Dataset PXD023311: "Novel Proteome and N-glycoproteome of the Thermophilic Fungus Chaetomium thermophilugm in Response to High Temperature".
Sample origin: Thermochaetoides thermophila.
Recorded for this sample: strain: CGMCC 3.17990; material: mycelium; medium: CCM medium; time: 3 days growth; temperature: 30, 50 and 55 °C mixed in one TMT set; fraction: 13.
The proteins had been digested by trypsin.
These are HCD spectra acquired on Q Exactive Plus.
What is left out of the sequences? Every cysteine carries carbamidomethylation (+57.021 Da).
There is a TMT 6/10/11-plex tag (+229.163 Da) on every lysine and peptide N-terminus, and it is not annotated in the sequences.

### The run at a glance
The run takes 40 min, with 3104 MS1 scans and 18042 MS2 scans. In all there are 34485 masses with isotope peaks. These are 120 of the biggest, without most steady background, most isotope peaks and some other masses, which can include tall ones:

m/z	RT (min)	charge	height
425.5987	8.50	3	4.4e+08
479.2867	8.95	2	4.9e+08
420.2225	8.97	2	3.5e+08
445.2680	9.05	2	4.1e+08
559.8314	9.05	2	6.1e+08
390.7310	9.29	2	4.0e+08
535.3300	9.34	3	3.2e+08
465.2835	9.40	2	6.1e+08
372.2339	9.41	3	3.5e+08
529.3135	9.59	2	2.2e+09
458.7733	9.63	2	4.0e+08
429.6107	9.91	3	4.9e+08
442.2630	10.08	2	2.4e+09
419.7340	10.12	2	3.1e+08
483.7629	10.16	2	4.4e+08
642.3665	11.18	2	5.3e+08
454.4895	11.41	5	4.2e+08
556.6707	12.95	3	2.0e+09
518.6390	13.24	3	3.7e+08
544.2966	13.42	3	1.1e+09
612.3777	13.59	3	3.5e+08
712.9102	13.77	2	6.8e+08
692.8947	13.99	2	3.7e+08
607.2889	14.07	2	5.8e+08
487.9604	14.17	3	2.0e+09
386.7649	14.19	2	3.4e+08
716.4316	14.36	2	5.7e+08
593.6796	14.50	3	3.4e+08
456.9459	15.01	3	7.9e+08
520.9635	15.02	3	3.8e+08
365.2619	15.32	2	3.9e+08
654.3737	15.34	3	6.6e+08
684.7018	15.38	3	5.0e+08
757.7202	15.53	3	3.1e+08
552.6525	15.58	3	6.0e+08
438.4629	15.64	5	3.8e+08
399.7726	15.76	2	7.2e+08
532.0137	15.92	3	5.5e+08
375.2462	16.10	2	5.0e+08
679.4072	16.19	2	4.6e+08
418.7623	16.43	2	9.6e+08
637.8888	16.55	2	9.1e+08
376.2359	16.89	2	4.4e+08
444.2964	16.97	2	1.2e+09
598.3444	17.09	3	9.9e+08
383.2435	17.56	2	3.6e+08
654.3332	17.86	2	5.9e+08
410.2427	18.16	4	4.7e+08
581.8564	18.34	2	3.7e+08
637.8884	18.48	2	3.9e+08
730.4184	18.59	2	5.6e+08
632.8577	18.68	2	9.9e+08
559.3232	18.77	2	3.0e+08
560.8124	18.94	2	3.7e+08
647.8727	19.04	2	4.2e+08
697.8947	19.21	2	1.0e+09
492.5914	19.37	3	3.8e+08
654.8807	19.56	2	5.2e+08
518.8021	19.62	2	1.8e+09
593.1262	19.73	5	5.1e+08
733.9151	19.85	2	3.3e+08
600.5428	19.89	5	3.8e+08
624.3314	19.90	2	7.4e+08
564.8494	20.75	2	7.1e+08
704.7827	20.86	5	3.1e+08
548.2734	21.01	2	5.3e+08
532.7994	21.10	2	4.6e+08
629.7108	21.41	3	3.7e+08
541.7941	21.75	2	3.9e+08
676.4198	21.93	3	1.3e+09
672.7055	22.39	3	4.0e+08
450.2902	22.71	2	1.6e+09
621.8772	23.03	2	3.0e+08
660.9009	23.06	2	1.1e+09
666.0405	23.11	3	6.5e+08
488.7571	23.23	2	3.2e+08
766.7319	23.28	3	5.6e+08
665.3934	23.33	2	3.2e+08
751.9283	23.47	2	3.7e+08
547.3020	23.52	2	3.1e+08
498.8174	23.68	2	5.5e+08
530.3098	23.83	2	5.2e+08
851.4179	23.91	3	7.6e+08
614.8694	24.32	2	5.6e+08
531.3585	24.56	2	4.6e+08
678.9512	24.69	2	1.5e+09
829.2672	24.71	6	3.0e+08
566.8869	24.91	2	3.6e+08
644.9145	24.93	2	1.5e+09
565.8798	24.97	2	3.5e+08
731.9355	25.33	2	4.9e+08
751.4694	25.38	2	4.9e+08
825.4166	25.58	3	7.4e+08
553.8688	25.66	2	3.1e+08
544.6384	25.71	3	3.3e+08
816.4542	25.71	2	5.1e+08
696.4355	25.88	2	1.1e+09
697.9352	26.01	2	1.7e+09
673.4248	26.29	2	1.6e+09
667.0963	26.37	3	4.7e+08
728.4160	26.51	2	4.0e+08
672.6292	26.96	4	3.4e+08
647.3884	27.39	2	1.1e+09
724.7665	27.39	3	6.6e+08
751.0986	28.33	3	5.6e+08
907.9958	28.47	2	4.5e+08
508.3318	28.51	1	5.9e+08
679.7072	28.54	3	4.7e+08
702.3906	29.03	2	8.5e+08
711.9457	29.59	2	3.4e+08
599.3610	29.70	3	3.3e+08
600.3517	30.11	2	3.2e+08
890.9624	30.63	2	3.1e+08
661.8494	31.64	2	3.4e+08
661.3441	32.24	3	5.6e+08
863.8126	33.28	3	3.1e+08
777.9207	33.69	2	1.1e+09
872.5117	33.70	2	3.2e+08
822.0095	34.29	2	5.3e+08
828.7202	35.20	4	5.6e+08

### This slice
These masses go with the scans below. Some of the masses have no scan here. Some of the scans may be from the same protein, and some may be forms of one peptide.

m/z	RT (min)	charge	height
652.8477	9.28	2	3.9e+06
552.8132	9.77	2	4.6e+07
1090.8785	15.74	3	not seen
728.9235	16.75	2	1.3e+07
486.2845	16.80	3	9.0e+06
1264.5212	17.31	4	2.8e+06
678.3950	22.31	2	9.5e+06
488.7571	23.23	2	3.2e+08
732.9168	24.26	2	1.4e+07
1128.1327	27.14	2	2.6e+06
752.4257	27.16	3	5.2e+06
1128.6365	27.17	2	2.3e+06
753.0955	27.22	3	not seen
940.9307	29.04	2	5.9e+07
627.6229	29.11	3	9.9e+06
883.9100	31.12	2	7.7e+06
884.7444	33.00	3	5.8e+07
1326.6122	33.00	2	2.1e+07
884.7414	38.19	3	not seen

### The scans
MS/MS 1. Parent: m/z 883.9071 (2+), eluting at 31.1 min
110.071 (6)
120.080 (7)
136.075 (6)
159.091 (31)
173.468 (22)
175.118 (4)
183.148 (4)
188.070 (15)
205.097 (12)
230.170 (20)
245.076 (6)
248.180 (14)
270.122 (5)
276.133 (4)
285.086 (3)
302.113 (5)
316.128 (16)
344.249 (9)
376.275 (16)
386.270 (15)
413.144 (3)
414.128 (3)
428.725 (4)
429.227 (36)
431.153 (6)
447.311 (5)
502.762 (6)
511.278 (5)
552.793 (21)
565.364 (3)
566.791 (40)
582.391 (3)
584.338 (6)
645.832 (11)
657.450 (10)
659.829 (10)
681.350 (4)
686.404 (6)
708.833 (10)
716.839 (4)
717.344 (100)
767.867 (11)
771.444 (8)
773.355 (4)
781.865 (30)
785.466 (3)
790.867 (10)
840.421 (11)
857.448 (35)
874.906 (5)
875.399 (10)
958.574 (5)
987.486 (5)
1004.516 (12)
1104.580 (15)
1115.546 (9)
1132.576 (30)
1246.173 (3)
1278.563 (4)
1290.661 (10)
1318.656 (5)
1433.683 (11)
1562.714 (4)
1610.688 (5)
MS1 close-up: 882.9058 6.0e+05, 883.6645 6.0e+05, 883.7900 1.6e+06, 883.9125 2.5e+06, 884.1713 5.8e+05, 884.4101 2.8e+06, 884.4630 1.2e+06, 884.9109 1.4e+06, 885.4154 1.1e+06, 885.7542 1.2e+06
Candidate sequences:
1. RPVCDFQWDEW - 99%
Matched peaks:
y1 +W: 205.097
b1 +R: 386.270
b3 +PV: 582.391
b5 +CD: 857.448
b5++: 429.227
b6 +F: 1004.516
b6++: 502.762
b7 +Q: 1132.576
b7++: 566.791
b8 +W: 1318.656
b8++: 659.829
b9 +D: 1433.683
b9++: 717.344
b10 +E: 1562.714
b10++: 781.865
y2-H2O: 316.128
y3-H2O: 431.153
b3-NH3: 565.364
b5-NH3: 840.421
b6-NH3: 987.486
b7-NH3: 1115.546
b9-NH3++: 708.833
b10-NH3++: 773.355
a7: 1104.580
a8: 1290.661
precursor-H2O++: 874.906
precursor-NH3++: 875.399
int DE: 245.076
int FQ: 276.133
int WD: 302.113
Imm-F: 120.080
Imm-W: 159.091
cleaved tag: 230.170

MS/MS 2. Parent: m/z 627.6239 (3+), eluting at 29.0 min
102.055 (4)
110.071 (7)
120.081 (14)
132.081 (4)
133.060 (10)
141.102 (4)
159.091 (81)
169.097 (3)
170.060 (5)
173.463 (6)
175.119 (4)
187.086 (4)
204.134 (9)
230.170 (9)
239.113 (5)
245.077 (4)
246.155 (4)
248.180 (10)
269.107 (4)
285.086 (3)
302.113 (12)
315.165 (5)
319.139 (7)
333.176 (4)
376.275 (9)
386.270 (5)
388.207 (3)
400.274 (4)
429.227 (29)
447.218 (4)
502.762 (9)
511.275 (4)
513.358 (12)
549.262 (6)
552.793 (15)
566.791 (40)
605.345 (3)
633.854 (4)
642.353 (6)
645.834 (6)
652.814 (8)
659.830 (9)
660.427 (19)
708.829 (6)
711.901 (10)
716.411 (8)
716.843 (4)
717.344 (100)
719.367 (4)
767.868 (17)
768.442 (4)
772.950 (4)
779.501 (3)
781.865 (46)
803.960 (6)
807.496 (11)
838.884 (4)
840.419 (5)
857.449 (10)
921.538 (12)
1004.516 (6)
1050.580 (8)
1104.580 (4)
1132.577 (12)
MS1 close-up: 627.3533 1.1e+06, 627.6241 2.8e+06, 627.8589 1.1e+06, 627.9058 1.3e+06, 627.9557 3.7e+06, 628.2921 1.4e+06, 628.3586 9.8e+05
Relative to scan 1, the neutral mass is about 114.05 Da heavier. Recurring here: that scan's b5++, b6, b6++, b7, b7++, b8++, b9++ and b10++. Moved by the same mass: scan 1's y1 to 319.139 (y3 here).
Candidate sequences:
1. RPVCDFQWDEWGG - 99%
Matched peaks:
y2 +GG: 133.060
y3 +W: 319.139
b1 +R: 386.270
b5: 857.449
b5++: 429.227
b6 +F: 1004.516
b6++: 502.762
b7 +Q: 1132.577
b7++: 566.791
b8++ +W: 659.830
b9++ +D: 717.344
b10++ +E: 781.865
b5-NH3: 840.419
b9-NH3++: 708.829
a7: 1104.580
int DE: 245.077
int WD: 302.113
Imm-E: 102.055
Imm-F: 120.081
Imm-W: 159.091
cleaved tag: 230.170

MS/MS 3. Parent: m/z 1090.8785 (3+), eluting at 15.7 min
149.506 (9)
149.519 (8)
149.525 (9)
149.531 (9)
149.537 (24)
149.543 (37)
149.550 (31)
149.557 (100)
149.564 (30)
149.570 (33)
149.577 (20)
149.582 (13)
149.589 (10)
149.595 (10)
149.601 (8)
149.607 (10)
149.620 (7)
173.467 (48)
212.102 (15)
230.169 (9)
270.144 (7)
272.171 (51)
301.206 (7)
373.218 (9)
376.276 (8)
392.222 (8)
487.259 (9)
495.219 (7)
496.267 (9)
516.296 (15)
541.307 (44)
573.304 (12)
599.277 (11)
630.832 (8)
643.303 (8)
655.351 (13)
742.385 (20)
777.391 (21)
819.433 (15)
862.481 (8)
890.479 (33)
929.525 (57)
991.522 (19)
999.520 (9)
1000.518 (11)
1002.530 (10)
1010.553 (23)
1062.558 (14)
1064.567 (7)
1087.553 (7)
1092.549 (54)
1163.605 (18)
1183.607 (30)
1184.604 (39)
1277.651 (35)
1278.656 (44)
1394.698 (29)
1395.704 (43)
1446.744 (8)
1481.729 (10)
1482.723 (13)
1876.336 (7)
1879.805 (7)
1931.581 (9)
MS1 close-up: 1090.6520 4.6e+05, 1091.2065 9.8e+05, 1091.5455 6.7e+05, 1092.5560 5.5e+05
Candidate sequences:
1. ASTGSSGITATNPATQNSPNPSGSLSNPATPR as its M+1 isotope - 95%
Matched peaks:
y2 +PR: 272.171
y3 +T: 373.218
y5 +PA: 541.307
y6 +N: 655.351
y7 +S: 742.385
y10 +GSL: 999.520
y12 +PS: 1183.607
y14 +PN: 1394.698
y15 +S: 1481.729
b1 +A: 301.206
b7: 777.391
b8 +I: 890.479
b9 +T: 991.522
b10 +A: 1062.558
b11 +T: 1163.605
b12 +N: 1277.651
a8: 862.481
int PAT: 270.144
int PATQNS: 599.277
cleaved tag: 230.169
y10 isotope: 1000.518
y12 isotope: 1184.604
b12 isotope: 1278.656
y14 isotope: 1395.704
y15 isotope: 1482.723

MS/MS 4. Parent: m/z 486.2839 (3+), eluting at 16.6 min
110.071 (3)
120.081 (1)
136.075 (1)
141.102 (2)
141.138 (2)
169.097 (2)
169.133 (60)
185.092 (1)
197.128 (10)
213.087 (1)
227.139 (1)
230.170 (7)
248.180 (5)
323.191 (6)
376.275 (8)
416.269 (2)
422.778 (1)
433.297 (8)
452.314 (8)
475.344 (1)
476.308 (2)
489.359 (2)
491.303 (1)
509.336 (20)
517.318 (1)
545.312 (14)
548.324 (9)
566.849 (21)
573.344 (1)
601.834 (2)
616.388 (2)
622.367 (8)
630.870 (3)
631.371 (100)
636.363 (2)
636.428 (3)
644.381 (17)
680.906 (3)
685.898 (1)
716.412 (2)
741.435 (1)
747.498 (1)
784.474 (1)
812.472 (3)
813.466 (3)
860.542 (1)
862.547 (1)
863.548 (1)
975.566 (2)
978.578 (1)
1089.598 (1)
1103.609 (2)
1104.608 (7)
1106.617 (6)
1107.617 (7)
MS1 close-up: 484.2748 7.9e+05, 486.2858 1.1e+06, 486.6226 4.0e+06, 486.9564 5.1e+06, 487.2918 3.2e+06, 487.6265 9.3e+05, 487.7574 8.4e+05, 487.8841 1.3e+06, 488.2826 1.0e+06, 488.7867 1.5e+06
Candidate sequences:
1. SVEVPAPN[Deamidated]GK - 99%
Matched peaks:
y1 +K: 376.275
y2 +G: 433.297
y3 +N[Deamidated]: 548.324
y4++ +P: 323.191
y5 +A: 716.412
y6 +P: 813.466
b2 +SV: 416.269
b3 +E: 545.312
b4 +V: 644.381
b5 +P: 741.435
b6 +A: 812.472
a3: 517.318
a4: 616.388
a6: 784.474
cleaved tag: 230.170

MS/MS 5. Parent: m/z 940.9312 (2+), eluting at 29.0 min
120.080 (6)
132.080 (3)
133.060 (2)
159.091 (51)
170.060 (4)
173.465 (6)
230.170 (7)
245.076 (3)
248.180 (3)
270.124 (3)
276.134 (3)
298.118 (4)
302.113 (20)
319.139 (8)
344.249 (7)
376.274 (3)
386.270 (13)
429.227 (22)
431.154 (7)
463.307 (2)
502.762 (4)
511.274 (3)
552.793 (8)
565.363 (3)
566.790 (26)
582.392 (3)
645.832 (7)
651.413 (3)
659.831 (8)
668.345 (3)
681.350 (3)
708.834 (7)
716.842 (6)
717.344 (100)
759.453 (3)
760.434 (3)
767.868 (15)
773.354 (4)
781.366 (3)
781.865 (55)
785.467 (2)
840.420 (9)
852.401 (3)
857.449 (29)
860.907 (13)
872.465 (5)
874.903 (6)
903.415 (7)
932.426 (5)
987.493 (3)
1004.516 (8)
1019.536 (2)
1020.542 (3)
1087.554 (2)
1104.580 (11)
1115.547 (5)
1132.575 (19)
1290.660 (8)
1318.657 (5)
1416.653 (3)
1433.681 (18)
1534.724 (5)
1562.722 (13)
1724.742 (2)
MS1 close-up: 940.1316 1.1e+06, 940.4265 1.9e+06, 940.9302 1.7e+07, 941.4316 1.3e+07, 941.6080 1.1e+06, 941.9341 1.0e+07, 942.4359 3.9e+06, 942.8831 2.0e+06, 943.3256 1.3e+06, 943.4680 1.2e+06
Same neutral mass as scan 2, at another charge and at about the same time. The peaks in common include scan 2's b6++, b7, b7++, b8++, b9++, b10++, y2 and y3.
Candidate sequences:
1. RPVCDFQWDEWGG - 99%
Matched peaks:
y2 +GG: 133.060
y3 +W: 319.139
b1 +R: 386.270
b3 +PV: 582.392
b5 +CD: 857.449
b6 +F: 1004.516
b6++: 502.762
b7 +Q: 1132.575
b7++: 566.790
b8 +W: 1318.657
b8++: 659.831
b9 +D: 1433.681
b9++: 717.344
b10 +E: 1562.722
b10++: 781.865
b11++ +W: 874.903
b12++ +G: 903.415
b3-NH3: 565.363
b5-NH3: 840.420
b6-NH3: 987.493
b7-NH3: 1115.547
b9-NH3: 1416.653
b9-NH3++: 708.834
b10-NH3++: 773.354
a7: 1104.580
a8: 1290.660
a10: 1534.724
precursor-NH3++: 932.426
int DE: 245.076
int FQ: 276.134
int WD: 302.113
int WDE: 431.154
Imm-F: 120.080
Imm-W: 159.091
cleaved tag: 230.170

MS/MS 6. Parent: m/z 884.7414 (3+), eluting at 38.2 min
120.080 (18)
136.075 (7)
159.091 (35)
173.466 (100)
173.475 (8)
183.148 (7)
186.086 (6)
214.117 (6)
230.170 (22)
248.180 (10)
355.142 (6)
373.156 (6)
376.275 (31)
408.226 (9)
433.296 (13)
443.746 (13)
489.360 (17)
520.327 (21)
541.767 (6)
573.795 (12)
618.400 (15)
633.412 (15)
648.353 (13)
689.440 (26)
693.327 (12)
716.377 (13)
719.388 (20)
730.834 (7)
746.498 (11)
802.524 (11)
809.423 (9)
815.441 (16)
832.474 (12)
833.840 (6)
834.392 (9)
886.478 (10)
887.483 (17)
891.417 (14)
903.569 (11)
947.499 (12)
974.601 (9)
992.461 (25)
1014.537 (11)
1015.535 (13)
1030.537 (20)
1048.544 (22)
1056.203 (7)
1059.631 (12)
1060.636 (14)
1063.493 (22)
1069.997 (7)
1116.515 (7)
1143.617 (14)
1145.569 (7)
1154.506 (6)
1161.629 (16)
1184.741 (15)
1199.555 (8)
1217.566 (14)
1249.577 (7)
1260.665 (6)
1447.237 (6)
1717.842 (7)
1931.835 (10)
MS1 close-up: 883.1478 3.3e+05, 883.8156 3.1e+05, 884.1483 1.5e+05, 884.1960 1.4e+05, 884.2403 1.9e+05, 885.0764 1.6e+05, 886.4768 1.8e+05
Candidate sequences:
1. YLDSTFCTWWATGGSTSETPR - 90%
Matched peaks:
y8: 834.392
y9 +G: 891.417
y10 +T: 992.461
y11 +A: 1063.493
y12 +W: 1249.577
b5: 809.423
b7 +FC: 1116.515
b8 +T: 1217.566
b8-H2O: 1199.555
Imm-F: 120.080
Imm-Y: 136.075
Imm-W: 159.091
cleaved tag: 230.170
Apparently also in the isolation window: GSDINVAQMIACVGQQIISGK/3 at m/z 883.15, with y1 376.275, y2 433.296, y3 520.327, y4 633.412, b5 716.377, y5 746.498, b6 815.441, b7 886.478, b8 1014.537, y8 1059.631

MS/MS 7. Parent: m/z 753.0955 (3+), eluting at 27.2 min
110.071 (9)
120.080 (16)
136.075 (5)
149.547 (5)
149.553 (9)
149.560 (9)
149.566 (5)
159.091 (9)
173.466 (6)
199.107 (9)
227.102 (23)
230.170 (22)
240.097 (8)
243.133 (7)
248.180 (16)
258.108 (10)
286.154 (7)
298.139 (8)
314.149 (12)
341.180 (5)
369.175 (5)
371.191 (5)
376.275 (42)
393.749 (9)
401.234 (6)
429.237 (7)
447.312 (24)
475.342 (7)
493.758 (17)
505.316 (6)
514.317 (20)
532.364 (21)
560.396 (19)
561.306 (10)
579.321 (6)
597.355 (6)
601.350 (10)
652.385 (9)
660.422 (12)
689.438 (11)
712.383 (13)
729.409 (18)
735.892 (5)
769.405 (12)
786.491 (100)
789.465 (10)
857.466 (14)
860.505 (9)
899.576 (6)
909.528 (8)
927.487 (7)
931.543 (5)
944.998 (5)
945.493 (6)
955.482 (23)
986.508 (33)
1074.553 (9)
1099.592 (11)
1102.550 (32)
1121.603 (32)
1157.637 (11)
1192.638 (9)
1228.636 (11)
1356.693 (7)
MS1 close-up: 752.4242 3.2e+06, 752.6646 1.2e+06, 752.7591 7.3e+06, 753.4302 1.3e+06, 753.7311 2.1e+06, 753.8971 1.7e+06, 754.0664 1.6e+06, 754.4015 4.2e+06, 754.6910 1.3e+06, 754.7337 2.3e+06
Candidate sequences:
1. NGISQQELEQLPEIAK as its M+2 isotope - 99%
Matched peaks:
y1 +K: 376.275
y2 +A: 447.312
y3 +I: 560.396
y4 +E: 689.438
y5 +P: 786.491
y5++: 393.749
y6 +L: 899.576
b2 +NG: 401.234
b3 +I: 514.317
b4 +S: 601.350
b5 +Q: 729.409
b6 +Q: 857.466
b7 +E: 986.508
b8 +L: 1099.592
b9 +E: 1228.636
b10 +Q: 1356.693
y7-H2O++: 505.316
b5-NH3: 712.383
int PE-CO: 199.107
int PE: 227.102
int QE-H2O: 240.097
int EL: 243.133
int QE: 258.108
int QEL: 371.191
cleaved tag: 230.170

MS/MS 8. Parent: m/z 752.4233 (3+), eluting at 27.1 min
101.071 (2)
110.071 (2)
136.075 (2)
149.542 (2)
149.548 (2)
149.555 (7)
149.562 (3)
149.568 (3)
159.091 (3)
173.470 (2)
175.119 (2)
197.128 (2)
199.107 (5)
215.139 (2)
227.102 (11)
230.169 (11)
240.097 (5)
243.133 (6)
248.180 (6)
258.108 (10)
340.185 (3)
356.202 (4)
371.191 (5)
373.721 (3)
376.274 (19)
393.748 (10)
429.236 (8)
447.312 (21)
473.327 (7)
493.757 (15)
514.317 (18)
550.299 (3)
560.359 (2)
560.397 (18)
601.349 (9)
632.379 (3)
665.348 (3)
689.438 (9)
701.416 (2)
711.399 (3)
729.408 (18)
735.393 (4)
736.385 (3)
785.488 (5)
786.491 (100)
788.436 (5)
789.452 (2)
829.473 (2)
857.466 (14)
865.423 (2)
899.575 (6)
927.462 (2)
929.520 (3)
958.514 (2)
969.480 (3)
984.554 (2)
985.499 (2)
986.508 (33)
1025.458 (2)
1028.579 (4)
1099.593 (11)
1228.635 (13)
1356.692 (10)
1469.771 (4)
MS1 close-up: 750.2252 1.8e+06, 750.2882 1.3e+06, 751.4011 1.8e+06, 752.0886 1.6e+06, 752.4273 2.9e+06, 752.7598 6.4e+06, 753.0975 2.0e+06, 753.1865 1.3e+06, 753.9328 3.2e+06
Candidate sequences:
1. NGISQQELEQLPEIAK - 99%
Matched peaks:
y1 +K: 376.274
y2 +A: 447.312
y3 +I: 560.397
y4 +E: 689.438
y5 +P: 786.491
y5++: 393.748
y6 +L: 899.575
b3 +NGI: 514.317
b4 +S: 601.349
b5 +Q: 729.408
b6 +Q: 857.466
b7 +E: 986.508
b8 +L: 1099.593
b9 +E: 1228.635
b10 +Q: 1356.692
b11 +L: 1469.771
b5-H2O: 711.399
b7-NH3: 969.480
a5: 701.416
a6: 829.473
a7: 958.514
int PE-CO: 199.107
int EL-CO: 215.139
int PE: 227.102
int QE-H2O: 240.097
int EL: 243.133
int QE: 258.108
int LPE: 340.185
int QEL: 371.191
Imm-Q: 101.071
cleaved tag: 230.169

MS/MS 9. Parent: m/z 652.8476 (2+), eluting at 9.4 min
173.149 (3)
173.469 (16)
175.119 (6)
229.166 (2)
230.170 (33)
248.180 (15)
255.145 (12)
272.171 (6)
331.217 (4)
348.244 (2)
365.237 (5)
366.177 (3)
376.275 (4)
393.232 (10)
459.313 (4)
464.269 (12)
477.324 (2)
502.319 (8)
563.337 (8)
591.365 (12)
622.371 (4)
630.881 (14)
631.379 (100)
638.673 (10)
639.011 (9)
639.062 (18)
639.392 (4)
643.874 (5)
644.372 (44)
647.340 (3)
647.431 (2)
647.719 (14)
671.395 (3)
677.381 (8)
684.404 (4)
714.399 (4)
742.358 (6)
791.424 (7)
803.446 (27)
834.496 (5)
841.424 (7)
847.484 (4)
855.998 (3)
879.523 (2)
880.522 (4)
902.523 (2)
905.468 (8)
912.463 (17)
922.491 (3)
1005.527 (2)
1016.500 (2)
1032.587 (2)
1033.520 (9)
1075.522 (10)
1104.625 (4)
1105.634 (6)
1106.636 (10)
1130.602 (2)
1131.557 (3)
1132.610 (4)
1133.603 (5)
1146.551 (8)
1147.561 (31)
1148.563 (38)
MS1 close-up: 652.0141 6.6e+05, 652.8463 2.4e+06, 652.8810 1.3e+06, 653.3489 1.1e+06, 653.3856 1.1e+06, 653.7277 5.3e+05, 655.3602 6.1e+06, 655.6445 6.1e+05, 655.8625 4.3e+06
Candidate sequences:
1. YAVNNNQPR - 99%
Matched peaks:
y1 +R: 175.119
y2 +P: 272.171
y6: 742.358
y7 +V: 841.424
y8 +A: 912.463
b1 +Y: 393.232
b2 +A: 464.269
b3 +V: 563.337
b4 +N: 677.381
b5 +N: 791.424
b6 +N: 905.468
b7 +Q: 1033.520
y2-NH3: 255.145
b7-NH3: 1016.500
a1: 365.237
a7: 1005.527
cleaved tag: 230.170

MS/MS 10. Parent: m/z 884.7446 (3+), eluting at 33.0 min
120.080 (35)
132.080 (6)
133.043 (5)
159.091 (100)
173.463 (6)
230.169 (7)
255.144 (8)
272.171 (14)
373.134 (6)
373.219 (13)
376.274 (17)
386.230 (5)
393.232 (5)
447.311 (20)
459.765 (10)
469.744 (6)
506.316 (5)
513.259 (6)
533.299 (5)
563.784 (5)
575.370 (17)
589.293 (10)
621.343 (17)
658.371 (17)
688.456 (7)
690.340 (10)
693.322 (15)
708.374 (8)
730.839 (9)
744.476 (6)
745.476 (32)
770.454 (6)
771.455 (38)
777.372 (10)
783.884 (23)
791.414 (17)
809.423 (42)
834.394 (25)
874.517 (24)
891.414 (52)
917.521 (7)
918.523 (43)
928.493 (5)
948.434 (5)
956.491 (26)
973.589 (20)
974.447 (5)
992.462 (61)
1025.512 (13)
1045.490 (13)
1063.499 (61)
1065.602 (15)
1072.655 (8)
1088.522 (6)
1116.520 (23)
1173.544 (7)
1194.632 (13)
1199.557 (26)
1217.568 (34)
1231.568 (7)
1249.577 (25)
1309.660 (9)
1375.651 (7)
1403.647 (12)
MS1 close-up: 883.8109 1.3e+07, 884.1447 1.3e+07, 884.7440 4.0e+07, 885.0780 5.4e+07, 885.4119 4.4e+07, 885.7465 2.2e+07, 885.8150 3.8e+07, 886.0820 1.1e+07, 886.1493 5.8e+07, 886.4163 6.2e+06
The same precursor as scan 6, but 5 min earlier. Recurring here: that scan's b5, b7, b8, y8, y9, y10, y11 and y12.
Candidate sequences:
1. YLDSTFCTWWATGGSTSETPR - 99%
Matched peaks:
y2 +PR: 272.171
y3 +T: 373.219
y5 +SE: 589.293
y6 +T: 690.340
y7 +S: 777.372
y8 +G: 834.394
y9 +G: 891.414
y10 +T: 992.462
y11 +A: 1063.499
y12 +W: 1249.577
b1 +Y: 393.232
b2 +L: 506.316
b3 +D: 621.343
b4 +S: 708.374
b5 +T: 809.423
b6 +F: 956.491
b7 +C: 1116.520
b8 +T: 1217.568
b9 +W: 1403.647
y2-NH3: 255.144
y10-H2O: 974.447
y11-H2O: 1045.490
y12-H2O: 1231.568
b5-H2O: 791.414
b8-H2O: 1199.557
a6: 928.493
a7: 1088.522
a9: 1375.651
Imm-F: 120.080
Imm-C(cam): 133.043
Imm-W: 159.091
cleaved tag: 230.169

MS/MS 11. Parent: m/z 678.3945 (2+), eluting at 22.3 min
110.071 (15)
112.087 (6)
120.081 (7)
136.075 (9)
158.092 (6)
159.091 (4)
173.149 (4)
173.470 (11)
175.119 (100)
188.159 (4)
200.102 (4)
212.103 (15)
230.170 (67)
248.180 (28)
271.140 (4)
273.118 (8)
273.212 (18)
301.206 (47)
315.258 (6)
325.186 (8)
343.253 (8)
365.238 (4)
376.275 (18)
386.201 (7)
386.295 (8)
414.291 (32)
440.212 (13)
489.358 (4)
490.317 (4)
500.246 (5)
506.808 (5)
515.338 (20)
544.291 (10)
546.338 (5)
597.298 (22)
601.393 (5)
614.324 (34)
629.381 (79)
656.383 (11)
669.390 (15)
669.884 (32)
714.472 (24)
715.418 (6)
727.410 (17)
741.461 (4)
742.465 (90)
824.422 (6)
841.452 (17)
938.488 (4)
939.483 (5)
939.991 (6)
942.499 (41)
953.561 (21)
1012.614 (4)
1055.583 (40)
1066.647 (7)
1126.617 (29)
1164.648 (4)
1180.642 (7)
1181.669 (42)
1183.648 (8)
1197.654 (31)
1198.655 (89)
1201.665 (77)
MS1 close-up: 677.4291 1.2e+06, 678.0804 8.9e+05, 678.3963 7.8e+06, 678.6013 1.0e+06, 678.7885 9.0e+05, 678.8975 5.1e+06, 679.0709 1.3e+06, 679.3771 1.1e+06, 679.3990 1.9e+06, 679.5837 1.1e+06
Candidate sequences:
1. ALTNLPNLDR - 99%
Matched peaks:
y1 +R: 175.119
y5: 614.324
y6 +L: 727.410
y7 +N: 841.452
y8 +T: 942.499
y9 +L: 1055.583
b1 +A: 301.206
b2 +L: 414.291
b3 +T: 515.338
b4 +N: 629.381
b5 +L: 742.465
b7 +PN: 953.561
b8 +L: 1066.647
b9 +D: 1181.669
y1-NH3: 158.092
y2-NH3: 273.118
y3-NH3: 386.201
y4-NH3: 500.246
y5-NH3: 597.298
y7-NH3: 824.422
b9-NH3: 1164.648
a1: 273.212
a2: 386.295
a5: 714.472
precursor-H2O++: 669.390
precursor-NH3++: 669.884
int PN: 212.103
int NLP: 325.186
int PNLD: 440.212
Imm-R-NH3: 112.087
cleaved tag: 230.170

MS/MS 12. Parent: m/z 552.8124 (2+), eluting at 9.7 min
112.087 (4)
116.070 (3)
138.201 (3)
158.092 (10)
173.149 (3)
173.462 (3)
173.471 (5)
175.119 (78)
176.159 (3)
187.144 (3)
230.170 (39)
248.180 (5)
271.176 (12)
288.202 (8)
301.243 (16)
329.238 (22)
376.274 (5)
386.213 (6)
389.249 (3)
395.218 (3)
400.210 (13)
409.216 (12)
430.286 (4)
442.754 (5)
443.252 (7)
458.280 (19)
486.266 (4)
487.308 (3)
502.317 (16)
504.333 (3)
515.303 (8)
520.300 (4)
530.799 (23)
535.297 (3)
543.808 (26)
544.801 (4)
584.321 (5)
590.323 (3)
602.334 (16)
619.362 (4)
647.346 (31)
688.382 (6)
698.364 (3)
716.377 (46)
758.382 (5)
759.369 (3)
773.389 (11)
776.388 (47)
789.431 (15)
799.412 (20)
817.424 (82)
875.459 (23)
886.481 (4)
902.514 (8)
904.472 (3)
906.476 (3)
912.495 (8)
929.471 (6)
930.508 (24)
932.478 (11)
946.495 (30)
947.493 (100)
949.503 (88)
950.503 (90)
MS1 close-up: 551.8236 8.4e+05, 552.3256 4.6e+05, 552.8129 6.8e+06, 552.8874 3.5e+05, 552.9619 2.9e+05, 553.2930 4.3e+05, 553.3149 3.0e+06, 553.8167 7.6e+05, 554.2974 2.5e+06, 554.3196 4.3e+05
Candidate sequences:
1. VEGSNTIR - 99%
Matched peaks:
y1 +R: 175.119
y2 +I: 288.202
y3 +T: 389.249
y5 +SN: 590.323
y6 +G: 647.346
y7 +E: 776.388
b1 +V: 329.238
b2 +E: 458.280
b3 +G: 515.303
b4 +S: 602.334
b5 +N: 716.377
b6 +T: 817.424
b7 +I: 930.508
y1-NH3: 158.092
y2-NH3: 271.176
y4-NH3: 486.266
y7-H2O: 758.382
b4-H2O: 584.321
b5-H2O: 698.364
b6-H2O: 799.412
b7-H2O: 912.495
a1: 301.243
a2: 430.286
a3: 487.308
a5: 688.382
a6: 789.431
a7: 902.514
precursor-H2O++: 543.808
Imm-R-NH3: 112.087
cleaved tag: 230.170

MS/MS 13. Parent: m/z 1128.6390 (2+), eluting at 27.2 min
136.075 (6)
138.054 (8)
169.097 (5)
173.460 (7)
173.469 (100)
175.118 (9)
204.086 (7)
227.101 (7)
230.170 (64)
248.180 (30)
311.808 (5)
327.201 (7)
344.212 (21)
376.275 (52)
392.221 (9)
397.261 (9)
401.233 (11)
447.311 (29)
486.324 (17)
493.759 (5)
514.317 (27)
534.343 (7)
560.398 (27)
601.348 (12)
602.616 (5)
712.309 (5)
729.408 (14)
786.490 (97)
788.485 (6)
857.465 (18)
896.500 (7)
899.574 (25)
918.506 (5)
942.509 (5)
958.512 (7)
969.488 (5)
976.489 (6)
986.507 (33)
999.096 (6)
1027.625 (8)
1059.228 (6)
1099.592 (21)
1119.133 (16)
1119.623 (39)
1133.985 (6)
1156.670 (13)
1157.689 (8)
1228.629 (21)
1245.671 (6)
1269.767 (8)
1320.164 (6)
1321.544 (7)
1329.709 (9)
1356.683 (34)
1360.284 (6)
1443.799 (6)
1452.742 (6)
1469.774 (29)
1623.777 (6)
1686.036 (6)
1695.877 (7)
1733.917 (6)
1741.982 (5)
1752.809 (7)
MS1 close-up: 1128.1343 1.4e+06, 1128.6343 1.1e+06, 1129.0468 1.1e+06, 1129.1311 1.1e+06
Candidate sequences:
1. NGISQQELEQLPEIAK as its M+1 isotope - 99%
Matched peaks:
y1 +K: 376.275
y2 +A: 447.311
y3 +I: 560.398
y5 +PE: 786.490
y6 +L: 899.574
y7 +Q: 1027.625
y8 +E: 1156.670
y9 +L: 1269.767
b1 +N: 344.212
b2 +G: 401.233
b3 +I: 514.317
b4 +S: 601.348
b5 +Q: 729.408
b6 +Q: 857.465
b7 +E: 986.507
b8 +L: 1099.592
b9 +E: 1228.629
b10 +Q: 1356.683
b11 +L: 1469.774
b13 +PE: 1695.877
b7-NH3: 969.488
b11-NH3: 1452.742
a3: 486.324
a7: 958.512
precursor-H2O++: 1119.133
precursor-NH3++: 1119.623
int PE: 227.101
cleaved tag: 230.170

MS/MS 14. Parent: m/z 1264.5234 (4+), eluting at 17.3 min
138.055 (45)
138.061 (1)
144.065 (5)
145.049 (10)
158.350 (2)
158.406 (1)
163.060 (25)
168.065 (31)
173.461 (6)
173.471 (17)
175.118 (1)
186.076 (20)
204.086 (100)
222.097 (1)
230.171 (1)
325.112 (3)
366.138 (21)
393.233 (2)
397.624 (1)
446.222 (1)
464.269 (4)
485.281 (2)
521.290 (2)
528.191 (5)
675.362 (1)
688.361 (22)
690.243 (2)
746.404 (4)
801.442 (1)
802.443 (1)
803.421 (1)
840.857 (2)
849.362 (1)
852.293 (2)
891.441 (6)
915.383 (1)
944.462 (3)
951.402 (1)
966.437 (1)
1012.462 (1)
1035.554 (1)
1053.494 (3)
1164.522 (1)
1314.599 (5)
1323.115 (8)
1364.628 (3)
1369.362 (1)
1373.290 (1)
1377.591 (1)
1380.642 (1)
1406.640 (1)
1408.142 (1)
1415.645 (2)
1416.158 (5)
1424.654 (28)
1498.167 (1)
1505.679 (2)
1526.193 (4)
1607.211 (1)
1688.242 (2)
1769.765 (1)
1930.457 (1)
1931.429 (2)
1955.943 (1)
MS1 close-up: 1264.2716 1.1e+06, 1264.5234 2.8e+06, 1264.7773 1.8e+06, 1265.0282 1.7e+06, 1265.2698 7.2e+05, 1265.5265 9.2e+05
Candidate sequences:
1. YAGPGAGNCSTCANSFIPVNR plus an N-glycan near 2612 Da; its composition is open, taking the precursor as the M+1 isotope peak - 90%
Matched peaks:
y1 +R: 175.118
y4 +PVN: 485.281
b1 +Y: 393.233
b2 +A: 464.269
b3 +G: 521.290
b5 +PG: 675.362
b6 +A: 746.404
b7 +G: 803.421
b10 +NCS: 1164.522
ox HexNAc fragment: 138.055
ox HexNAc fragment: 144.065
ox HexNAc-2H2O: 168.065
ox HexNAc-H2O: 186.076
ox HexNAc: 204.086
ox HexHexNAc: 366.138
ox Hex2HexNAc: 528.191
Y1++: 1323.115
Y2++: 1424.654
Y3++: 1505.679
cleaved tag: 230.171

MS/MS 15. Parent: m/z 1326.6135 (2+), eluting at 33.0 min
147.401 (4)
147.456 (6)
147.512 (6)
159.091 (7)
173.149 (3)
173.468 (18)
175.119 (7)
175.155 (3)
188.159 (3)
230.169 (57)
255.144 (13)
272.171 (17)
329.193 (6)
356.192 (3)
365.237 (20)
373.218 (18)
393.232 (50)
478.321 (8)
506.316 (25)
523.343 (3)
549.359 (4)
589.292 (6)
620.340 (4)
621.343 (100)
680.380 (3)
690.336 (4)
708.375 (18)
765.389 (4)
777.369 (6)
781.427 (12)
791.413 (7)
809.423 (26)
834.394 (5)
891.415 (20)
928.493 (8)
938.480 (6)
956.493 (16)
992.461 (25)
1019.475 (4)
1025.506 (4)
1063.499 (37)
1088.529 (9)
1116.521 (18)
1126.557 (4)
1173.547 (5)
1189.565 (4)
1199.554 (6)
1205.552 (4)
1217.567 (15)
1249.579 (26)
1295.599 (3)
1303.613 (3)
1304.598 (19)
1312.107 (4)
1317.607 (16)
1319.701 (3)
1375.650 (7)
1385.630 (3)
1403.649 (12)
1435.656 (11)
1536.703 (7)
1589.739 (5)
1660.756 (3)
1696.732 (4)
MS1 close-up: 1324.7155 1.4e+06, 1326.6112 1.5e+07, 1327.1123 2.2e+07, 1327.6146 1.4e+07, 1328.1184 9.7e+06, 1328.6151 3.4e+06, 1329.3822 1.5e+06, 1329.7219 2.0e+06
The same neutral mass as scan 10, in a different charge state and at about the same time. The peaks in common include that scan's y5, y6, y7, y8, y9, y10, y11 and y12.
Candidate sequences:
1. YLDSTFCTWWATGGSTSETPR - 99%
Matched peaks:
y1 +R: 175.119
y2 +P: 272.171
y3 +T: 373.218
y5 +SE: 589.292
y6 +T: 690.336
y7 +S: 777.369
y8 +G: 834.394
y9 +G: 891.415
y10 +T: 992.461
y11 +A: 1063.499
y12 +W: 1249.579
y13 +W: 1435.656
y14 +T: 1536.703
y15 +C: 1696.732
b1 +Y: 393.232
b2 +L: 506.316
b3 +D: 621.343
b4 +S: 708.375
b5 +T: 809.423
b6 +F: 956.493
b7 +C: 1116.521
b8 +T: 1217.567
b9 +W: 1403.649
b10 +W: 1589.739
b11 +A: 1660.756
y2-NH3: 255.144
y3-NH3: 356.192
b5-H2O: 791.413
b6-H2O: 938.480
b8-H2O: 1199.554
b9-H2O: 1385.630
a1: 365.237
a2: 478.321
a4: 680.380
a5: 781.427
a6: 928.493
a7: 1088.529
a9: 1375.650
precursor-H2O++: 1317.607
Imm-W: 159.091
cleaved tag: 230.169

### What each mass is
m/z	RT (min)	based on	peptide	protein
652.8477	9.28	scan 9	YAVNNNQPR	Trehalase (G0SCB0)
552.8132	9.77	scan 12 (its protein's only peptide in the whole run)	VEGSNTIR	aldehyde dehydrogenase (NAD(+)) (G0S195) (rests on one peptide)
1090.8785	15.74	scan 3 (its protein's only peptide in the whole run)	ASTGSSGITATNPATQNSPNPSGSLSNPATPR as its M+1 isotope	MIOS-like alpha-solenoid domain-containing protein (G0S5Z2) (rests on one peptide)
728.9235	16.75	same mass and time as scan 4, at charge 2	SVEVPAPN[Deamidated]GK	Trehalase (G0SCB0)
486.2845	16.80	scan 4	SVEVPAPN[Deamidated]GK	Trehalase (G0SCB0)
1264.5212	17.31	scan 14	YAGPGAGNCSTCANSFIPVNR carrying about 2612 Da of N-glycan of unsettled composition, taking the precursor as the M+1 isotope peak	Trehalase (G0SCB0)
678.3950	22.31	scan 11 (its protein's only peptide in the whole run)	ALTNLPNLDR	Conserved oligomeric Golgi complex subunit 5 (G0SBE0) (rests on one peptide)
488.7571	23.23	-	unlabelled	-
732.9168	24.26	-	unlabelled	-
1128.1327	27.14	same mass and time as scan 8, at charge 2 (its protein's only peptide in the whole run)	NGISQQELEQLPEIAK	aldehyde dehydrogenase (NAD(+)) (G0S486) (rests on one peptide)
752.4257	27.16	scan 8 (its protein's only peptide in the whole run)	NGISQQELEQLPEIAK	aldehyde dehydrogenase (NAD(+)) (G0S486) (rests on one peptide)
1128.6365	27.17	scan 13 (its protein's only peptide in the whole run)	NGISQQELEQLPEIAK as its M+1 isotope	aldehyde dehydrogenase (NAD(+)) (G0S486) (rests on one peptide)
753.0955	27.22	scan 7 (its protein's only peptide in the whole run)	NGISQQELEQLPEIAK as its M+2 isotope	aldehyde dehydrogenase (NAD(+)) (G0S486) (rests on one peptide)
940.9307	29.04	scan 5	RPVCDFQWDEWGG	Trehalase (G0SCB0)
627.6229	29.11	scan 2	RPVCDFQWDEWGG	Trehalase (G0SCB0)
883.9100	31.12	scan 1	RPVCDFQWDEW	Trehalase (G0SCB0)
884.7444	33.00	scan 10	YLDSTFCTWWATGGSTSETPR	Trehalase (G0SCB0)
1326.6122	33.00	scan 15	YLDSTFCTWWATGGSTSETPR	Trehalase (G0SCB0)
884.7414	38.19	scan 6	YLDSTFCTWWATGGSTSETPR	Trehalase (G0SCB0)

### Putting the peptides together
- Scans 1, 2, 4, 5, 6, 9, 10, 14 and 15: 6 peptides of Trehalase (CTHT_0056580, G0SCB0, Chaetomium thermophilum). These scans cover residues 143-163, 268-277, 284-292, 562-582 and 644-656 of its 709 residues.